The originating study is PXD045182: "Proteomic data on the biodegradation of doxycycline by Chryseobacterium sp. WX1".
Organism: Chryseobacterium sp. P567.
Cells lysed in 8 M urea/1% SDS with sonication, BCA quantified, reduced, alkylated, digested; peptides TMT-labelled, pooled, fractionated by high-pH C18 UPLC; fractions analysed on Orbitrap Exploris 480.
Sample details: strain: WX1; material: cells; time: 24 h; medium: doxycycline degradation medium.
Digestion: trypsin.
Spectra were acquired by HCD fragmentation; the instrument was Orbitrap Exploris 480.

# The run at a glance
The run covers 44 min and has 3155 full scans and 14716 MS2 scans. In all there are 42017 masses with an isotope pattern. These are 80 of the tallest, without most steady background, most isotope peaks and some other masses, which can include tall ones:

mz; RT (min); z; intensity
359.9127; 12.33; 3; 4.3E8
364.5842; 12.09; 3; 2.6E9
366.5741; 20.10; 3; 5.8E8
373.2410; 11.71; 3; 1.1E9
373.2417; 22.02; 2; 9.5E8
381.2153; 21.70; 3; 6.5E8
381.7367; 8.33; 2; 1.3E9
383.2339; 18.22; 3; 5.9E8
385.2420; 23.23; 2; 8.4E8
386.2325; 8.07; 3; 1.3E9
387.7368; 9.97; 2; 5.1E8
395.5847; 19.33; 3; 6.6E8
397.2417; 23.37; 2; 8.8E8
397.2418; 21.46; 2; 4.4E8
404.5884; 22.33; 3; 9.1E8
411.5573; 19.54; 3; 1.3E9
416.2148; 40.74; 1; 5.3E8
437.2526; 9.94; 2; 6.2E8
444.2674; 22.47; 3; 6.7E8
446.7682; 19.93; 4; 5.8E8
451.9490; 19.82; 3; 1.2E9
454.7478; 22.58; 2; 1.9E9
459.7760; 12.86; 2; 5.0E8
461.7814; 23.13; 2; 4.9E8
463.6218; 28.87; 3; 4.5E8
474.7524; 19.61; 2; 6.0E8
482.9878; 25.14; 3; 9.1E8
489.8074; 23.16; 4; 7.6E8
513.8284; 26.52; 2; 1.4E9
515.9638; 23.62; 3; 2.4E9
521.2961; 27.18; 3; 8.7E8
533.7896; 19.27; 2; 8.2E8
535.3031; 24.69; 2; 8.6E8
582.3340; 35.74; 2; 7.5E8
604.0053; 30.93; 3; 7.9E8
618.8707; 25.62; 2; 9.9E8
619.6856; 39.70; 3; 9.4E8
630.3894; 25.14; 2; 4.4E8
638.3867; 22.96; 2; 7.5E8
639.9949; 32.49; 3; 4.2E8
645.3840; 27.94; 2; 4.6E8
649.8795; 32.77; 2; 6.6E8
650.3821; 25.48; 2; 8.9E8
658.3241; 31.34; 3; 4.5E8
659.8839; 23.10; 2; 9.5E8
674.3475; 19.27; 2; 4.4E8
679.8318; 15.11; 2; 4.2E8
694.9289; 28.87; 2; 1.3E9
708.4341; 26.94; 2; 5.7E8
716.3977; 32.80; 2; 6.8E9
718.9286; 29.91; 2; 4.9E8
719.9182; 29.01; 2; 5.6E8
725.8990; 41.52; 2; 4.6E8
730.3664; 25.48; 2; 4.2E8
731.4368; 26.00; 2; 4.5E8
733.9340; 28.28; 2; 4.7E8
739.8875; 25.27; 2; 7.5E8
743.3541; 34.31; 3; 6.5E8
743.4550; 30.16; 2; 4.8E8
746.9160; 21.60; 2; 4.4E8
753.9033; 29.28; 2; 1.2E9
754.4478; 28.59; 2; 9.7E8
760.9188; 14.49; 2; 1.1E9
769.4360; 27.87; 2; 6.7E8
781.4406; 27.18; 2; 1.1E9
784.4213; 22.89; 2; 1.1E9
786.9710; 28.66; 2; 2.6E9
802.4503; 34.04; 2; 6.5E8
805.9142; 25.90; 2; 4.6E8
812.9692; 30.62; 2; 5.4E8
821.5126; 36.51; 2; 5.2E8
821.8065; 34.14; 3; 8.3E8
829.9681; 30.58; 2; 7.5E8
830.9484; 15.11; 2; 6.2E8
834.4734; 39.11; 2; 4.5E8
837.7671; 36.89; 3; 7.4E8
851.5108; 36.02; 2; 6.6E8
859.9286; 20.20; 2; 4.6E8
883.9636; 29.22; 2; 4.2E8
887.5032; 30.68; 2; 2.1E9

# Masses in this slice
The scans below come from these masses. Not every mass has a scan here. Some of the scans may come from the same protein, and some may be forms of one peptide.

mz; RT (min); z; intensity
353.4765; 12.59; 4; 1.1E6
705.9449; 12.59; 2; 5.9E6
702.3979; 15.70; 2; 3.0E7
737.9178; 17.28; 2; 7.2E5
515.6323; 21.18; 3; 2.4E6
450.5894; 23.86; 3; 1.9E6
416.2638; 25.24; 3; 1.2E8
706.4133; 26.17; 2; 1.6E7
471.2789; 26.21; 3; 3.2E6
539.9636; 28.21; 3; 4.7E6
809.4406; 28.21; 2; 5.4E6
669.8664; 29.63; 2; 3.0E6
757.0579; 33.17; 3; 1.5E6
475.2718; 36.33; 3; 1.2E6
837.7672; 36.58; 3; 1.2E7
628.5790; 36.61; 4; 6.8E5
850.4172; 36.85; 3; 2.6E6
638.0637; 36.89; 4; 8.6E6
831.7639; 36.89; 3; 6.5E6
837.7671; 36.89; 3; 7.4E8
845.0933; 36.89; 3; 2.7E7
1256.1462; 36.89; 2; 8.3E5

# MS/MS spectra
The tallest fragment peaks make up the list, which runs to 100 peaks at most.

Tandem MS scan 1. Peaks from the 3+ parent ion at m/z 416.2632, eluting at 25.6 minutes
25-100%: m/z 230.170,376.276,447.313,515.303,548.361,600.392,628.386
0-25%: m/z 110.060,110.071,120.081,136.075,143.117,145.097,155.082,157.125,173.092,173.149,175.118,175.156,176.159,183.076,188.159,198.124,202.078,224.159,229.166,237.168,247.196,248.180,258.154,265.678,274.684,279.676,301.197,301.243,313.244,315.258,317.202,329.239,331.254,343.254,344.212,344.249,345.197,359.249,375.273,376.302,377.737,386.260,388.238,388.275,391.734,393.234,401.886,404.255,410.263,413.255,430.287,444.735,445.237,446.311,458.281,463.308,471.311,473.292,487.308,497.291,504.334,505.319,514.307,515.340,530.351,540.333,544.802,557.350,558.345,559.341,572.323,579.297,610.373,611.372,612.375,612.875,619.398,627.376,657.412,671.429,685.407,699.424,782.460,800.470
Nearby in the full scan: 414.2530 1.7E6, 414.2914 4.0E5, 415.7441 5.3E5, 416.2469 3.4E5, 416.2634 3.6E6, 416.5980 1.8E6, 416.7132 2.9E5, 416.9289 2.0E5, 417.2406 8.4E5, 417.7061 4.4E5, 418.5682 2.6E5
Identified fragments: y1 +K[+229.1629] 376.276, y2 +A 447.313, y2++ 224.159, y3 +T 548.361, y3++ 274.684, y4 +A 619.398, b1 +[+229.1629]-V 329.239, b2 +E 458.281, b3 +G 515.303, b4 +L 628.386, b5 +A 699.424, b6 +T 800.470, y1-NH3 359.249, y3-H2O 530.351, y3-H2O++ 265.678, y4-H2O++ 301.197, b3-H2O 497.291, b4-H2O 610.373, b6-H2O 782.460, a1 301.243, a2 430.287, a3 487.308, a4 600.392, a5 671.429, p-H2O+++ 410.263, internal AT-CO 145.097, internal AT-H2O 155.082, internal AT 173.092, whole tag 230.170
Best hit: [+229.1629]-VEGLATAK[+229.1629] [very strong, 99%]
Source protein: Small ribosomal subunit protein bS16 (rpsP, A0A411DJU2, Chryseobacterium indologenes)

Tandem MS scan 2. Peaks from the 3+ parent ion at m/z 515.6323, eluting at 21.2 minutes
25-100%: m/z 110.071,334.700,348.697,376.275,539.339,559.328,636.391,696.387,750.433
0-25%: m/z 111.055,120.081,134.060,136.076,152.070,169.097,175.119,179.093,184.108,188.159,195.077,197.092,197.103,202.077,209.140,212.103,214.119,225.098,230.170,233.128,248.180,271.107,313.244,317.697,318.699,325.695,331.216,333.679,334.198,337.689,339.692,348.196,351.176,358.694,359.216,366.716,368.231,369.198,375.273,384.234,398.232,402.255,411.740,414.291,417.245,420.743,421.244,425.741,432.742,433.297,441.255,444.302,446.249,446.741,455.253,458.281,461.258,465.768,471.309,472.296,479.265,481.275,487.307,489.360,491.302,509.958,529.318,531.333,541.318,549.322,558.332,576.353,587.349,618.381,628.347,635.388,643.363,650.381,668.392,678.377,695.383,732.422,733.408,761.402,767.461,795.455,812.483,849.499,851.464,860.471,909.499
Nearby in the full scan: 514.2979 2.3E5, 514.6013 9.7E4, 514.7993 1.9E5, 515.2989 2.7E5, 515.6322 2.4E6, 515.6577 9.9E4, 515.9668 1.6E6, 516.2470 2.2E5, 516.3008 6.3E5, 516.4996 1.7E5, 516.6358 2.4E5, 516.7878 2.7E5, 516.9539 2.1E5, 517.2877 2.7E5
Identified fragments: y1 +K[+229.1629] 376.275, y2 +Y 539.339, y3 +P 636.391, y3++ 318.699, y4 +N 750.433, y5 +V 849.499, b1 +[+229.1629]-E 359.216, b2 +L 472.296, b3 +S 559.328, b4 +H 696.387, b4++ 348.697, b5 +V 795.455, b5++ 398.232, b6 +N 909.499, b6++ 455.253, y3-H2O 618.381, y4-H2O 732.422, y4-NH3 733.408, b3-H2O 541.318, b4-H2O 678.377, b4-H2O++ 339.692, b6-H2O++ 446.249, b6-NH3++ 446.741, a1 331.216, a2 444.302, a3 531.333, a4 668.392, a5 767.461, p-NH3+++ 509.958, internal NP-CO 184.108, internal SH-CO 197.103, internal NP 212.103, internal VN 214.119, internal SH 225.098, internal HVN 351.176, immonium H 110.071, immonium Y 136.076, whole tag 230.170
Best hit: [+229.1629]-ELSHVNPYK[+229.1629] [very strong, 99%]
Source protein: 3',5'-cyclic-nucleotide phosphodiesterase (EU348_07400, A0A411DKX1, Chryseobacterium indologenes)

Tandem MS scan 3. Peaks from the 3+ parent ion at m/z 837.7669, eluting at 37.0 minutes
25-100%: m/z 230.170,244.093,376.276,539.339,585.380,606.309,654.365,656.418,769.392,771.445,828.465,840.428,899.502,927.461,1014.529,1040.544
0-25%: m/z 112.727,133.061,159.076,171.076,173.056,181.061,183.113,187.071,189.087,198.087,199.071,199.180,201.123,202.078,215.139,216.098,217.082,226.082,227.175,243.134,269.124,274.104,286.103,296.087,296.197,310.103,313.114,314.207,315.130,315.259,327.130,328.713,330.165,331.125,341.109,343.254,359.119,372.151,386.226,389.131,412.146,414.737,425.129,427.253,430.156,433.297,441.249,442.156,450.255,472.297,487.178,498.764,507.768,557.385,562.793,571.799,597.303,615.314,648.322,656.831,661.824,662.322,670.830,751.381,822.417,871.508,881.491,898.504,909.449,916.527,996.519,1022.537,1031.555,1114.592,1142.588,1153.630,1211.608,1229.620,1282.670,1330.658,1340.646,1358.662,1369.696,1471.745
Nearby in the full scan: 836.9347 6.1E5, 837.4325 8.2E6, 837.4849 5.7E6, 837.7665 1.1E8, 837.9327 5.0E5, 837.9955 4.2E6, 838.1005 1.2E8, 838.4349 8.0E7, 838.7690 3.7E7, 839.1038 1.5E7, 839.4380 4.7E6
Identified fragments: y1 +K[+229.1629] 376.276, y2 +Y 539.339, y3 +D 654.365, y4 +D 769.392, y5 +A 840.428, y6 +S 927.461, y7 +L 1040.544, y8 +L 1153.630, y9 +E 1282.670, y10 +S 1369.696, b1 +[+229.1629]-L 343.254, b2 +E 472.297, b3 +I 585.380, b4 +A 656.418, b5 +D 771.445, b6 +G 828.465, b7 +A 899.502, b8 +D 1014.529, b9 +Q 1142.588, b10 +S 1229.620, b11 +E 1358.662, b12 +L 1471.745, y4-H2O 751.381, y5-H2O 822.417, y6-H2O 909.449, y7-H2O 1022.537, b7-H2O 881.491, b8-H2O 996.519, b10-H2O 1211.608, b11-H2O 1340.646, a1 315.259, a3 557.385, a7 871.508, a9 1114.592, a11 1330.658, internal SA 159.076, internal DG 173.056, internal LS-H2O 183.113, internal AD 187.071, internal SE-CO 189.087, internal QS-H2O 198.087, internal SE-H2O 199.071, internal LL-CO 199.180, internal LS 201.123, internal EI-CO 215.139, internal QS 216.098, internal SE 217.082, internal LL 227.175, internal EI 243.134, internal DQ 244.093, internal SAD 274.104, internal LLS-H2O 296.197, internal DQS-H2O 313.114, internal LLS 314.207, internal ADQ 315.130, internal SEL 330.165, internal DQS 331.125, internal DGAD 359.119, internal GADQ 372.151, internal SADD 389.131, whole tag 230.170
Best hit: [+229.1629]-LEIADGADQSELLSADDYK[+229.1629] [very strong, 99%]
Source protein: Glycine cleavage system H protein (gcvH, A0A411DSQ6, Chryseobacterium indologenes)

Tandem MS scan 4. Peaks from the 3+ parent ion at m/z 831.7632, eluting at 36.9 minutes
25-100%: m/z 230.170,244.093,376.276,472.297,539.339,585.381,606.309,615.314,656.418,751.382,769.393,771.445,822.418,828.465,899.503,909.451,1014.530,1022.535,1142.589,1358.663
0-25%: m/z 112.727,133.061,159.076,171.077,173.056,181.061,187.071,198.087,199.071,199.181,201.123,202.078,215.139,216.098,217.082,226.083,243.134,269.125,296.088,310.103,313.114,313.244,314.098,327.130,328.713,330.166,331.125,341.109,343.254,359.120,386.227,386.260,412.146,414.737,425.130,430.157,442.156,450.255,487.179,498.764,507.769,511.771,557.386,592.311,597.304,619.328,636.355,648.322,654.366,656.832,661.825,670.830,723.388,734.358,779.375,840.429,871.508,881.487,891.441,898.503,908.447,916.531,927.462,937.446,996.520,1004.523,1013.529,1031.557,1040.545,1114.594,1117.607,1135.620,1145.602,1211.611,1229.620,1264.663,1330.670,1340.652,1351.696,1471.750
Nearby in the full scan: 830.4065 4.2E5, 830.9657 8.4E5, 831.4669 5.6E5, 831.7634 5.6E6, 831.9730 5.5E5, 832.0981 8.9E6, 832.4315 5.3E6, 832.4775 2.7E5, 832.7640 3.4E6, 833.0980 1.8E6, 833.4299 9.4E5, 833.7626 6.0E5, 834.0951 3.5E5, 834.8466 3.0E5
Identified fragments: -
Best hit: unidentified

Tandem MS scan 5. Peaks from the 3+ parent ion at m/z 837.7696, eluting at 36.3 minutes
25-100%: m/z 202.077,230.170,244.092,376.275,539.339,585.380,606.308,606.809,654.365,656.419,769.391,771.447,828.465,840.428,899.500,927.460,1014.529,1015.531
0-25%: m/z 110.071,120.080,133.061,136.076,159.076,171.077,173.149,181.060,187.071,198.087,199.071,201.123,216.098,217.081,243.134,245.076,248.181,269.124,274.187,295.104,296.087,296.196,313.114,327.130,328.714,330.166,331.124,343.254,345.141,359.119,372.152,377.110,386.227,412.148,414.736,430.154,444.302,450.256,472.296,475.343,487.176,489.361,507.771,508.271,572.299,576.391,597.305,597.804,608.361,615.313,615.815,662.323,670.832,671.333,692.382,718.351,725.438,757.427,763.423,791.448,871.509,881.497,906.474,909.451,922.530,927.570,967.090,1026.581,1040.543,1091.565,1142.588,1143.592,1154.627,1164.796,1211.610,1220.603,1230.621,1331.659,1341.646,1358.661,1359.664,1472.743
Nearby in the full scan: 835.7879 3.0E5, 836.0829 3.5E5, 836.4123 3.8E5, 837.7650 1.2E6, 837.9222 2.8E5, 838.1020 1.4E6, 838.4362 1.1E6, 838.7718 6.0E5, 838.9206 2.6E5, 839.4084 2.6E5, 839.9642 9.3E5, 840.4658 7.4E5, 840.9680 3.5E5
The same precursor as scan 3. Shared peaks include that scan's b11, y1, y2, y3, y4, y5, y6 and y7.
Identified fragments: y1 +K[+229.1629] 376.275, y2 +Y 539.339, y3 +D 654.365, y4 +D 769.391, y5 +A 840.428, y6 +S 927.460, y7 +L 1040.543, b1 +[+229.1629]-L 343.254, b2 +E 472.296, b3 +I 585.380, b4 +A 656.419, b5 +D 771.447, b6 +G 828.465, b7 +A 899.500, b8 +D 1014.529, b9 +Q 1142.588, b11 +SE 1358.661, y6-H2O 909.451, b7-H2O 881.497, b10-H2O 1211.610, b11-NH3 1341.646, a2 444.302, a7 871.509, internal SA 159.076, internal AD 187.071, internal QS-H2O 198.087, internal SE-H2O 199.071, internal LS 201.123, internal QS 216.098, internal SE 217.081, internal EI 243.134, internal DQ 244.092, internal DQS-H2O 313.114, internal QSE-H2O 327.130, internal SEL 330.166, internal DQS 331.124, internal QSE 345.141, internal DGAD 359.119, internal GADQ 372.152, immonium Y 136.076, whole tag 230.170, b8 M+1 1015.531, b9 M+1 1143.592, b11 M+1 1359.664
Best hit: [+229.1629]-LEIADGADQSELLSADDYK[+229.1629] [very strong, 99%]
Source protein: Glycine cleavage system H protein (gcvH, A0A411DSQ6, Chryseobacterium indologenes)

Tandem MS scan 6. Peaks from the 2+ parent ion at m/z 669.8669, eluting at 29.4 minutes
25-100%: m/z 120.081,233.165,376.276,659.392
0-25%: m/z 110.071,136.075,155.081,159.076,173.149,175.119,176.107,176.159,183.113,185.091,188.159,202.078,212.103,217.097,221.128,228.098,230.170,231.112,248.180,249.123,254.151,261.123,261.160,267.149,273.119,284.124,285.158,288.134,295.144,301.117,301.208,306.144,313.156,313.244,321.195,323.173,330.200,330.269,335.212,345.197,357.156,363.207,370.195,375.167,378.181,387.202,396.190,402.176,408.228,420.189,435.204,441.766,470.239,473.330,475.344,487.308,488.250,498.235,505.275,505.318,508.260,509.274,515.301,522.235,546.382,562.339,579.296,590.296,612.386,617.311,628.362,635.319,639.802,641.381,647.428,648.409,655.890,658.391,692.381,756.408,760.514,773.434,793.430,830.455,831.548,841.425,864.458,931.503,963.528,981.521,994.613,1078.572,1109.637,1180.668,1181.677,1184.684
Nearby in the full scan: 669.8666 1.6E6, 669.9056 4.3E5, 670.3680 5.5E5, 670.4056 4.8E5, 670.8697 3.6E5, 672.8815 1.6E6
Identified fragments: y1 +K[+229.1629] 376.276, y2 +E 505.318, y3 +G 562.339, y4 +P 659.392, y5 +N 773.434, y6 +G 830.455, y7 +T 931.503, y8 +F 1078.572, b2 +LF 261.160, b3 +F 408.228, b4 +T 509.274, y2-H2O 487.308, y4-H2O 641.381, y5-NH3 756.408, a2 233.165, internal PG 155.081, internal TG 159.076, internal NP 212.103, internal FT-CO 221.128, internal FT-H2O 231.112, internal FT 249.123, internal FF-CO 267.149, internal TGN 273.119, internal PGE 284.124, internal FTG-H2O 288.134, internal FF 295.144, internal FTG 306.144, internal FFT-H2O 378.181, internal FFT 396.190, internal FTGN 420.189, immonium F 120.081, whole tag 230.170
Best hit: LFFTGNPGEK[+229.1629] [very strong, 99%]
Source protein: DUF916 domain-containing protein (EU348_00705, A0A411DTW3, Chryseobacterium indologenes)

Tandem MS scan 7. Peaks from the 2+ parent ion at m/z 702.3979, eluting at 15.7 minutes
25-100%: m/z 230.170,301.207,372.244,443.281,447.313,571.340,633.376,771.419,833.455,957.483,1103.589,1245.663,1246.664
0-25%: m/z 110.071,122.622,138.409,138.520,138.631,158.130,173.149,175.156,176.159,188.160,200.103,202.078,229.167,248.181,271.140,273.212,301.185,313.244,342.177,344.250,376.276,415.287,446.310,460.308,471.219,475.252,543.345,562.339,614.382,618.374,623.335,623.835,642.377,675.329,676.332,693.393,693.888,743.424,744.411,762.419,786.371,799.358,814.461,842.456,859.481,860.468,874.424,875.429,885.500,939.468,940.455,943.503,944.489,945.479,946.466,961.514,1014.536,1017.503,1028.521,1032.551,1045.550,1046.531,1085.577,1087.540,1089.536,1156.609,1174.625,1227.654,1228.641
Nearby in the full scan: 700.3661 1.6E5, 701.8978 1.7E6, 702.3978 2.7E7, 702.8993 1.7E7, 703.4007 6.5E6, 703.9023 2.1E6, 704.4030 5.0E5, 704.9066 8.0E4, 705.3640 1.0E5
Identified fragments: y1 +K[+229.1629] 376.276, y2 +A 447.313, y3 +D 562.339, y4 +A 633.376, y5 +E 762.419, y6 +A 833.455, y7 +Q 961.514, y8 +A 1032.551, y9 +A 1103.589, b1 +[+229.1629]-A 301.207, b2 +A 372.244, b3 +A 443.281, b4 +Q 571.340, b5 +A 642.377, b6 +E 771.419, b7 +A 842.456, b8 +D 957.483, b9 +A 1028.521, y5-H2O 744.411, y7-H2O 943.503, y7-NH3 944.489, y8-H2O 1014.536, y9-H2O 1085.577, b8-H2O 939.468, b8-NH3 940.455, a1 273.212, a2 344.250, a3 415.287, a4 543.345, a5 614.382, a6 743.424, a7 814.461, p-H2O++ 693.393, p-NH3++ 693.888, internal AQ 200.103, internal AAQ 271.140, internal AAQA 342.177, whole tag 230.170
Best hit: [+229.1629]-AAAQAEADAK[+229.1629] [very strong, 99%]
Source protein: Small ribosomal subunit protein bS16 (rpsP, A0A411DJU2, Chryseobacterium indologenes)

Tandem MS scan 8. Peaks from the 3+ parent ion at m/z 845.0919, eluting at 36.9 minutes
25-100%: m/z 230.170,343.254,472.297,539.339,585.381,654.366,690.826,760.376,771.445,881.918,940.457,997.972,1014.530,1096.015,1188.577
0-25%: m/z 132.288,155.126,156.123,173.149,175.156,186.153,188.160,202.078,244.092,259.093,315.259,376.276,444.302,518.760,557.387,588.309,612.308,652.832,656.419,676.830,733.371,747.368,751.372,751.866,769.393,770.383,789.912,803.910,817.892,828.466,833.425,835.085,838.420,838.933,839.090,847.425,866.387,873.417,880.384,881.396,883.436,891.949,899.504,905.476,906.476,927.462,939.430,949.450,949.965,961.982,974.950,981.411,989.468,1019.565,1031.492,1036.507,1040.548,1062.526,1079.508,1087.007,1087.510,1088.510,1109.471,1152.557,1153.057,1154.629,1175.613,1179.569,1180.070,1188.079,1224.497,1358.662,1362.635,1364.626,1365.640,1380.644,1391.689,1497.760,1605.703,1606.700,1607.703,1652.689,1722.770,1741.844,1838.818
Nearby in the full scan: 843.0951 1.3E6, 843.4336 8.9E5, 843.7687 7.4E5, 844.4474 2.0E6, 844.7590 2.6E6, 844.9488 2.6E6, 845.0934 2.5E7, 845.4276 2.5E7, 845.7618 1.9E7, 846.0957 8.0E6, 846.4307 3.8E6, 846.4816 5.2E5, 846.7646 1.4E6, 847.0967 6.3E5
Identified fragments: -
Best hit: none found

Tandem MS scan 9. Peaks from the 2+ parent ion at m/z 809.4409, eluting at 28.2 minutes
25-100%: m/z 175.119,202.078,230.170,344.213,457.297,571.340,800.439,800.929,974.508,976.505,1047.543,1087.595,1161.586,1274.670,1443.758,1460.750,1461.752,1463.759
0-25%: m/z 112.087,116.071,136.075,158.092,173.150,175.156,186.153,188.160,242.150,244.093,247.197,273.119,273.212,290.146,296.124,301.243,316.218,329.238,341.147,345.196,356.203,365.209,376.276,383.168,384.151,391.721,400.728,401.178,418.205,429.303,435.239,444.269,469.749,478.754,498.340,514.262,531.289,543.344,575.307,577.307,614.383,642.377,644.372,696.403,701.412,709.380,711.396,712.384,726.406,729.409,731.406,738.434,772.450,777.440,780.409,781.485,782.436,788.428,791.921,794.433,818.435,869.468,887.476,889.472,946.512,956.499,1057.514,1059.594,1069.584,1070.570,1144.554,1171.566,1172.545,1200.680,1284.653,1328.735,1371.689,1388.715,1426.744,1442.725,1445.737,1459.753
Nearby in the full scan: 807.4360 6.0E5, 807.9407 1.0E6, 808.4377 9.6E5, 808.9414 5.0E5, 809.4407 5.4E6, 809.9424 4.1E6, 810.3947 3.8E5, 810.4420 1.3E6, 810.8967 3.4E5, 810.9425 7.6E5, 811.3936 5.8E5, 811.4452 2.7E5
Identified fragments: y1 +R 175.119, y2 +D 290.146, y3 +Q 418.205, y4 +I 531.289, y5 +L 644.372, y6 +S 731.406, y7 +S 818.435, y8 +A 889.472, y9 +S 976.505, y10 +A 1047.543, y11 +N 1161.586, y12 +L 1274.670, b1 +[+229.1629]-N 344.213, b2 +L 457.297, b3 +N 571.340, b4 +A 642.377, b5 +S 729.409, b6 +A 800.439, b7 +S 887.476, b8 +S 974.508, b9 +L 1087.595, b10 +I 1200.680, b11 +Q 1328.735, b12 +D 1443.758, y1-NH3 158.092, y2-NH3 273.119, y3-NH3 401.178, y4-NH3 514.262, y11-NH3 1144.554, b5-H2O 711.396, b5-NH3 712.384, b6-H2O 782.436, b7-H2O 869.468, b8-H2O 956.499, b9-H2O 1069.584, b9-NH3 1070.570, b12-NH3 1426.744, a1 316.218, a2 429.303, a3 543.344, a4 614.383, a5 701.412, a6 772.450, a8 946.512, a9 1059.594, p-NH3++ 800.929, internal IQ 242.150, internal QD 244.093, immonium R-NH3 112.087, whole tag 230.170
Best hit: [+229.1629]-NLNASASSLIQDR [very strong, 99%]
Source protein: AraC family transcriptional regulator (AOB46_20735, A0A0N0IU35, Chryseobacterium indologenes)

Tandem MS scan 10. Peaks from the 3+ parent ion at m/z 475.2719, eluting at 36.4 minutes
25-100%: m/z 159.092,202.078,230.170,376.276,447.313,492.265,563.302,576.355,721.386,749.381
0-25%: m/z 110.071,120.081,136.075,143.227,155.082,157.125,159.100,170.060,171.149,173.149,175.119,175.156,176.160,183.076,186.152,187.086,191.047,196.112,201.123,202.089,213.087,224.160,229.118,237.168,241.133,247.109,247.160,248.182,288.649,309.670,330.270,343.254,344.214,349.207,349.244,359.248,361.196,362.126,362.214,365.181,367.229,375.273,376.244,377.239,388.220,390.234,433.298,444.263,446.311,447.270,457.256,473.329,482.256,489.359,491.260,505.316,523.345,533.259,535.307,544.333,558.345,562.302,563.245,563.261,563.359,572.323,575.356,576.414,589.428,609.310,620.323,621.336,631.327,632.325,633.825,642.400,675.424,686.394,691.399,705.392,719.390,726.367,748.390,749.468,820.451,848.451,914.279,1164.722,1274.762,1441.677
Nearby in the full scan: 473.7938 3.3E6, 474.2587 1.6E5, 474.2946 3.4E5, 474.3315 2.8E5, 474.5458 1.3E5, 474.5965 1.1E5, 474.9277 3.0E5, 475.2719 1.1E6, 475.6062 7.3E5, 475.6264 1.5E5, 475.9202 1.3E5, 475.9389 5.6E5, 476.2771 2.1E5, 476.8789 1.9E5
Identified fragments: y1 +K[+229.1629] 376.276, y2 +A 447.313, y2++ 224.160, y3 +E 576.355, y4 +V 675.424, b1 +[+229.1629]-F 377.239, b2 +N[+0.9840] 492.265, b3 +A 563.302, b4 +W 749.381, b5 +V 848.451, y1-NH3 359.248, y3-H2O 558.345, a1 349.244, a3 535.307, a4 721.386, a5 820.451, internal VE-CO 201.123, internal VE 229.118, immonium F 120.081, immonium W 159.092, whole tag 230.170
Best hit: [+229.1629]-FN[+0.9840]AWVEAK[+229.1629] [very strong, 99%]
Source protein: Small ribosomal subunit protein bS16 (rpsP, A0A411DJU2, Chryseobacterium indologenes)

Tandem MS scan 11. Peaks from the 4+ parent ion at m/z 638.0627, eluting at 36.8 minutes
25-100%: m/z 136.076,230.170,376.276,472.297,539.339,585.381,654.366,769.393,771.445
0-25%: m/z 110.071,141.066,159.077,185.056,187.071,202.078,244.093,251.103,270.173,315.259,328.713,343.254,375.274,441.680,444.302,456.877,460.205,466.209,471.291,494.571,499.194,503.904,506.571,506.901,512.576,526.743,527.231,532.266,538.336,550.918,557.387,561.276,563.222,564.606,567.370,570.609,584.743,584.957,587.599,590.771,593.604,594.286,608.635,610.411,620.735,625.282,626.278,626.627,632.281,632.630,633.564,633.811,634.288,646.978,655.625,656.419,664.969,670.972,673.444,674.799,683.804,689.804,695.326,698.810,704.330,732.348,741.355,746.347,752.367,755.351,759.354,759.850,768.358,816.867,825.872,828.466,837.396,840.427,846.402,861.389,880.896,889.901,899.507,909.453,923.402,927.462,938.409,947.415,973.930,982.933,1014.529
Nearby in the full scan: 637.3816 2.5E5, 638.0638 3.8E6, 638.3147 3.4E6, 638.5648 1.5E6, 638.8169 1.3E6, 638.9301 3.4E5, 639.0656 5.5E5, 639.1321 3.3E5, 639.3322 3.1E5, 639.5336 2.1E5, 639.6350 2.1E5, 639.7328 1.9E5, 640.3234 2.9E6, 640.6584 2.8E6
Relative to scan 5, this peptide measures about 37.93 Da heavier. Shared peaks include that scan's b7, b8, y1, y2, y3, y4, y5 and y6.
Identified fragments: y1 +K[+229.1629] 376.276, y2 +Y 539.339, y2++ 270.173, y3 +D 654.366, y4 +D 769.393, y5 +A 840.427, y6 +S 927.462, y10++ 704.330, y11++ +Q 768.358, y12++ +D 825.872, y13++ +A 861.389, y14++ +G 889.901, y15++ +D 947.415, y16++ +A 982.933, b1 +[+229.1629]-L 343.254, b2 +E 472.297, b3 +I 585.381, b4 +A 656.419, b5 +D 771.445, b6 +G 828.466, b7 +A 899.507, b8 +D 1014.529, y4-NH3 752.367, y6-H2O 909.453, y10-H2O++ 695.326, y11-H2O++ 759.354, y11-NH3++ 759.850, y12-H2O++ 816.867, y14-H2O++ 880.896, y15-H2O++ 938.409, y16-H2O++ 973.930, b3-H2O 567.370, a1 315.259, a2 444.302, a3 557.387, p-H2O++++ 633.564, p-NH3++++ 633.811, internal SA-H2O 141.066, internal SA 159.077, internal AD 187.071, internal DQ 244.093, immonium Y 136.076, whole tag 230.170
Best hit: [+229.1629]-LEIADGADQSELLSADDYK[+229.1629] and a calcium ion in place of two protons (+37.947 Da), position not fixed by the fragments [strong, 90%]
Source protein: Glycine cleavage system H protein (gcvH, A0A411DSQ6, Chryseobacterium indologenes)

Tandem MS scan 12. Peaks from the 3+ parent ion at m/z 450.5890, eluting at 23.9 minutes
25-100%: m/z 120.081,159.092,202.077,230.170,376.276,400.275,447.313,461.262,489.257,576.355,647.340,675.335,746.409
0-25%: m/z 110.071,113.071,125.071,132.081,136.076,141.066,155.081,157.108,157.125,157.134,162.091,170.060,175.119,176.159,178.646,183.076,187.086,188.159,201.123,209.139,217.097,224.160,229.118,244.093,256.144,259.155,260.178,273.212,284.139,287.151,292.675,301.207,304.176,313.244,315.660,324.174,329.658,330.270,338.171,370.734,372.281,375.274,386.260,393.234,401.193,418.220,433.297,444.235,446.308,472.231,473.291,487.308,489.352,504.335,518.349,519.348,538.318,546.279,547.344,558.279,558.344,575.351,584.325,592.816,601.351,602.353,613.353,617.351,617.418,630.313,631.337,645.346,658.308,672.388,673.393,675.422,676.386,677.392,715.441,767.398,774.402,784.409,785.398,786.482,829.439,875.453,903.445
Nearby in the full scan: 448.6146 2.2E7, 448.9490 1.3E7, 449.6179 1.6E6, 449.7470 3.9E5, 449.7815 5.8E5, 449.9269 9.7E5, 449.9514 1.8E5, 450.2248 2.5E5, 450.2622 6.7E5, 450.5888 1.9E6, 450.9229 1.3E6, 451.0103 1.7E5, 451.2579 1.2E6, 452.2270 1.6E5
Against scan 10, the neutral mass is about 74.05 Da lighter. Shared peaks include that scan's y1, y2, y2++, y3 and y4. Shifted by that mass: scan 10's b2 to 418.220 (b3 here), b3 to 489.257 (b4 here), b4 to 675.335 (b5 here), b5 to 774.402 (b6 here).
Identified fragments: y1 +K[+229.1629] 376.276, y2 +A 447.313, y2++ 224.160, y3 +E 576.355, y4 +V 675.422, b2 +RF 304.176, b3 +N 418.220, b4 +A 489.257, b5 +W 675.335, b5++ 338.171, b6 +V 774.402, b7 +E 903.445, y3-H2O 558.344, b2-NH3 287.151, b3-NH3 401.193, b4-NH3 472.231, b5-NH3 658.308, b5-NH3++ 329.658, a4 461.262, a5 647.340, a6 746.409, a7 875.453, internal VE-CO 201.123, internal VE 229.118, immonium F 120.081, immonium W 159.092, whole tag 230.170
Best hit: RFNAWVEAK[+229.1629] [very strong, 99%]
Source protein: Small ribosomal subunit protein bS16 (rpsP, A0A411DJU2, Chryseobacterium indologenes)

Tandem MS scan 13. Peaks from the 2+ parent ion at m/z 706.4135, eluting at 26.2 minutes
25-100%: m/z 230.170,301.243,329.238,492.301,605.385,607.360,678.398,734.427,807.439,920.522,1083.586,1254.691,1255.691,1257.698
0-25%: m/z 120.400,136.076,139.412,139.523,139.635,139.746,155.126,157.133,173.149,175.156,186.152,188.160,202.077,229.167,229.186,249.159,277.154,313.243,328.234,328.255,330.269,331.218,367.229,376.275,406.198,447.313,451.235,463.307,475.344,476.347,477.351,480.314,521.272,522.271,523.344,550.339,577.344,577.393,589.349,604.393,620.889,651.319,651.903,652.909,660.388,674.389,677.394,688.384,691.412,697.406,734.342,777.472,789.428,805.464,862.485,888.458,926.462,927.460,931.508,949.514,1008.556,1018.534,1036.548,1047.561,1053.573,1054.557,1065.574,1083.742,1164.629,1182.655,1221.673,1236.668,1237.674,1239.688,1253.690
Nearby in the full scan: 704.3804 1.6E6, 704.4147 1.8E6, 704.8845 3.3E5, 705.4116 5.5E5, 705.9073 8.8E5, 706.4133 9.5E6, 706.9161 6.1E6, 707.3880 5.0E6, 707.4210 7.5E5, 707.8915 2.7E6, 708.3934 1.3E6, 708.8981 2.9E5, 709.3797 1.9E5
Identified fragments: y1 +K[+229.1629] 376.275, y2 +S 463.307, y3 +S 550.339, y4 +G 607.360, y5 +A 678.398, y6 +E 807.439, y7 +L 920.522, y8 +Y 1083.586, b1 +[+229.1629]-V 329.238, b2 +Y 492.301, b3 +L 605.385, b4 +E 734.427, b5 +A 805.464, b6 +G 862.485, b7 +S 949.514, b8 +S 1036.548, y4-H2O 589.349, y5-H2O 660.388, y6-H2O 789.428, y8-H2O 1065.574, b7-H2O 931.508, b8-H2O 1018.534, a1 301.243, a3 577.393, a5 777.472, a8 1008.556, p-H2O++ 697.406, internal YL-CO 249.159, internal YL 277.154, internal YLE 406.198, immonium Y 136.076, whole tag 230.170
Best hit: [+229.1629]-VYLEAGSSK[+229.1629] [very strong, 99%]
Source protein: DUF916 domain-containing protein (EU348_00705, A0A411DTW3, Chryseobacterium indologenes)

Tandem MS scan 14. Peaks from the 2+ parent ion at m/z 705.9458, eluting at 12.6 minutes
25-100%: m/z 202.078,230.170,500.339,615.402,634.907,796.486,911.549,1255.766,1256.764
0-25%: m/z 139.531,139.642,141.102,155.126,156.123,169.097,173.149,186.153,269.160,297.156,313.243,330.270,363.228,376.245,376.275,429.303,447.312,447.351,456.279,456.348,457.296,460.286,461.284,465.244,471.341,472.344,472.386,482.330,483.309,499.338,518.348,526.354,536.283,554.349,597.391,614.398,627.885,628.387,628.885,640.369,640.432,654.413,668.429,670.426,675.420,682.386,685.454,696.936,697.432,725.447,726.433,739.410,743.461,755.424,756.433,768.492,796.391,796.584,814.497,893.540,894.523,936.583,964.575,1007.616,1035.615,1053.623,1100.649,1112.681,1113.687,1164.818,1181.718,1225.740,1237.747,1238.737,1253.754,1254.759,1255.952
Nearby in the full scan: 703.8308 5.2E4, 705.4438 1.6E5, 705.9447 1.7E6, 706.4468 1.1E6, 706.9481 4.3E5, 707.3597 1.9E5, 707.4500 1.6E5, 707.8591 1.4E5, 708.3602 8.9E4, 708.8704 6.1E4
Identified fragments: y1 +K[+229.1629] 376.275, y2 +A 447.312, y3 +A 518.348, y4 +P 615.402, y5 +Q 743.461, y6 +A 814.497, y7 +P 911.549, y7++ 456.279, y8++ +K[+229.1629] 634.907, y9++ +A 670.426, b3 +AAK[+229.1629] 500.339, b4 +P 597.391, b5 +A 668.429, b6 +Q 796.486, b7 +P 893.540, b8 +A 964.575, b9 +A 1035.615, y2-H2O 429.303, y5-NH3 726.433, y7-NH3 894.523, b3-H2O 482.330, b3-NH3 483.309, a3 472.344, a5 640.432, a6 768.492, a8 936.583, a9 1007.616, p-H2O++ 696.936, p-NH3++ 697.432, internal PA-CO 141.102, internal PA 169.097, internal PAQ 297.156, internal PAQPA 465.244, internal AK[+229.1629]P 526.354, internal PAQPAA 536.283, internal K[+229.1629]PAQ 654.413, whole tag 230.170
Best hit: AAK[+229.1629]PAQPAAK[+229.1629] [very strong, 99%]
Source protein: Uncharacterized protein (EU348_17480, A0A411DRC1, Chryseobacterium indologenes)

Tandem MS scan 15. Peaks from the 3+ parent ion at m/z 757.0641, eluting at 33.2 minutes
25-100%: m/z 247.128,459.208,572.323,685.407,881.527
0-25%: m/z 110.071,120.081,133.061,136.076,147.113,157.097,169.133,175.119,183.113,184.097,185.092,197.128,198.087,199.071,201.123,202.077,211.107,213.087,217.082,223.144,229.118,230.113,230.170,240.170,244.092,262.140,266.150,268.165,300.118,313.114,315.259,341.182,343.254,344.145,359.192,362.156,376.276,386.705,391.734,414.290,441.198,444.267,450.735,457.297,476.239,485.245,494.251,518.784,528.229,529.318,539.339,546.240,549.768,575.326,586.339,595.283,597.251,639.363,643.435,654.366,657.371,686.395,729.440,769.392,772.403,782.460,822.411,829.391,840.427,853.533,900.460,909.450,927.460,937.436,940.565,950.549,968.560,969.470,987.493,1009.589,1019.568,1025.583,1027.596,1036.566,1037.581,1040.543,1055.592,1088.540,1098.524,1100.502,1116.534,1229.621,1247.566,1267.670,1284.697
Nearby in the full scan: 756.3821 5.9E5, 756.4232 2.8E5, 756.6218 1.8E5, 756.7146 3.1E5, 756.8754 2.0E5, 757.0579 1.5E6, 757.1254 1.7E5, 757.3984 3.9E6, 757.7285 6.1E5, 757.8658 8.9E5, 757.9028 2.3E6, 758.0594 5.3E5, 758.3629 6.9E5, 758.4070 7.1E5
Relative to scan 3, the neutral mass is about 242.11 Da lighter. Recurring here: scan 3's b1, y1, y2, y3, y4, y5, y6 and y7. Moved by the same mass: scan 3's b8 to 772.403 (b6 here), b9 to 900.460 (b7 here), b10 to 987.493 (b8 here), b11 to 1116.534 (b9 here), b12 to 1229.621 (b10 here).
Identified fragments: y1 +K[+229.1629] 376.276, y2 +Y 539.339, y3 +D 654.366, y4 +D 769.392, y5 +A 840.427, y6 +S 927.460, y7 +L 1040.543, b1 +[+229.1629]-I 343.254, b2 +A 414.290, b3 +D 529.318, b4 +G 586.339, b5 +A 657.371, b6 +D 772.403, b7 +Q 900.460, b8 +S 987.493, b9 +E 1116.534, b10 +L 1229.621, y5-H2O 822.411, y6-H2O 909.450, b5-H2O 639.363, b9-H2O 1098.524, a1 315.259, a9 1088.540, internal ADG 244.092, immonium Y 136.076, whole tag 230.170
Best hit: [+229.1629]-IADGADQSELLSADDYK[+229.1629] [strong, 90%]
Source protein: Glycine cleavage system H protein (gcvH, A0A411DSQ6, Chryseobacterium indologenes)

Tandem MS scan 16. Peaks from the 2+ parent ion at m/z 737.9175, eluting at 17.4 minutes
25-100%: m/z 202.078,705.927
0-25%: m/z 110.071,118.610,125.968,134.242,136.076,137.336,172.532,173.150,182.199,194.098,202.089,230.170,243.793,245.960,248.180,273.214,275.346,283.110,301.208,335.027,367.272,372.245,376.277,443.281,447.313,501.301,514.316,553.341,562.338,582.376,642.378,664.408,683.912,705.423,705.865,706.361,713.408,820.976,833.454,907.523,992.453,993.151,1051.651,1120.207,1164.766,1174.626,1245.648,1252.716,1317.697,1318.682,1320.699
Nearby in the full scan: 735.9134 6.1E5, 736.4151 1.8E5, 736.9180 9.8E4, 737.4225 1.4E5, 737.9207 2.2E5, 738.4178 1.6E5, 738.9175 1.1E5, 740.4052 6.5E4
Relative to scan 7, the neutral mass is about 71.04 Da heavier. Shared peaks include scan 7's b1, b2, b3, y1, y2, y3 and y6. Moved by the same mass: scan 7's b4 to 642.378 (b5 here), b5 to 713.408 (b6 here), y9 to 1174.626 (y10 here).
Identified fragments: y1 +K[+229.1629] 376.277, y2 +A 447.313, y3 +D 562.338, y6 +AEA 833.454, y10 1174.626, b1 +[+229.1629]-A 301.208, b2 +A 372.245, b3 +A 443.281, b4 +A 514.316, b5 +Q 642.378, b6 +A 713.408, a1 273.214, whole tag 230.170
Best hit: [+229.1629]-AAAAQAEADAK[+229.1629] [very strong, 99%]
Source protein: Small ribosomal subunit protein bS16 (rpsP, A0A411DJU2, Chryseobacterium indologenes)

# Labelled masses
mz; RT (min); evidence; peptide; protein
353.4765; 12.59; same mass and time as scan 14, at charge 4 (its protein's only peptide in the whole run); AAK[+229.1629]PAQPAAK[+229.1629]; Uncharacterized protein (A0A411DRC1) (rests on one peptide)
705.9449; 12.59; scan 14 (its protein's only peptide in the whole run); AAK[+229.1629]PAQPAAK[+229.1629]; Uncharacterized protein (A0A411DRC1) (rests on one peptide)
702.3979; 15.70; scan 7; [+229.1629]-AAAQAEADAK[+229.1629]; rpsP
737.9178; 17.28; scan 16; [+229.1629]-AAAAQAEADAK[+229.1629]; rpsP
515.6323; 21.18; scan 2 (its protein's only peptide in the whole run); [+229.1629]-ELSHVNPYK[+229.1629]; 3',5'-cyclic-nucleotide phosphodiesterase (A0A411DKX1) (rests on one peptide)
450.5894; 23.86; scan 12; RFNAWVEAK[+229.1629]; rpsP
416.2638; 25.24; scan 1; [+229.1629]-VEGLATAK[+229.1629]; rpsP
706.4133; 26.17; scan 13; [+229.1629]-VYLEAGSSK[+229.1629]; DUF916 domain-containing protein (A0A411DTW3)
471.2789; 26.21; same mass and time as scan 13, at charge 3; [+229.1629]-VYLEAGSSK[+229.1629]; DUF916 domain-containing protein (A0A411DTW3)
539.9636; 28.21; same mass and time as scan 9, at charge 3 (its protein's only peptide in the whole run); [+229.1629]-NLNASASSLIQDR; AraC family transcriptional regulator (A0A0N0IU35) (rests on one peptide)
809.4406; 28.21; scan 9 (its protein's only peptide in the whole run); [+229.1629]-NLNASASSLIQDR; AraC family transcriptional regulator (A0A0N0IU35) (rests on one peptide)
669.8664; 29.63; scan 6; LFFTGNPGEK[+229.1629]; DUF916 domain-containing protein (A0A411DTW3)
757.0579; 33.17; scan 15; [+229.1629]-IADGADQSELLSADDYK[+229.1629]; gcvH
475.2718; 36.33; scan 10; [+229.1629]-FN[+0.9840]AWVEAK[+229.1629]; rpsP
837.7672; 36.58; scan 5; [+229.1629]-LEIADGADQSELLSADDYK[+229.1629]; gcvH
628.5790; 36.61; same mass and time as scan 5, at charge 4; [+229.1629]-LEIADGADQSELLSADDYK[+229.1629]; gcvH
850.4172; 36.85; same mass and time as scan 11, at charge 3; [+229.1629]-LEIADGADQSELLSADDYK[+229.1629] + a calcium ion in place of two protons (+37.947 Da) (site open); gcvH
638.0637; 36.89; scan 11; [+229.1629]-LEIADGADQSELLSADDYK[+229.1629] plus a calcium ion in place of two protons (+37.947 Da), site not determined; gcvH
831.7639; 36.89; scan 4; unknown; -
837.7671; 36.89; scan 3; [+229.1629]-LEIADGADQSELLSADDYK[+229.1629]; gcvH
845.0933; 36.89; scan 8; unknown; -
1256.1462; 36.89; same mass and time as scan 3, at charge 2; [+229.1629]-LEIADGADQSELLSADDYK[+229.1629]; gcvH

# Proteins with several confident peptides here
- Scans 1, 7, 10, 12 and 16: 5 peptides of Small ribosomal subunit protein bS16 (rpsP, A0A411DJU2, Chryseobacterium indologenes). These scans cover residues 102-110, 118-125 and 145-155 of its 188 residues.
- Scans 3, 5, 11 and 15: 2 peptides of Glycine cleavage system H protein (gcvH, A0A411DSQ6, Chryseobacterium indologenes). These scans cover residues 103-121 of its 125 residues.
- Scans 6 and 13: 2 peptides of DUF916 domain-containing protein (EU348_00705, A0A411DTW3, Chryseobacterium indologenes). These scans cover residues 6-15 and 48-56 of its 241 residues.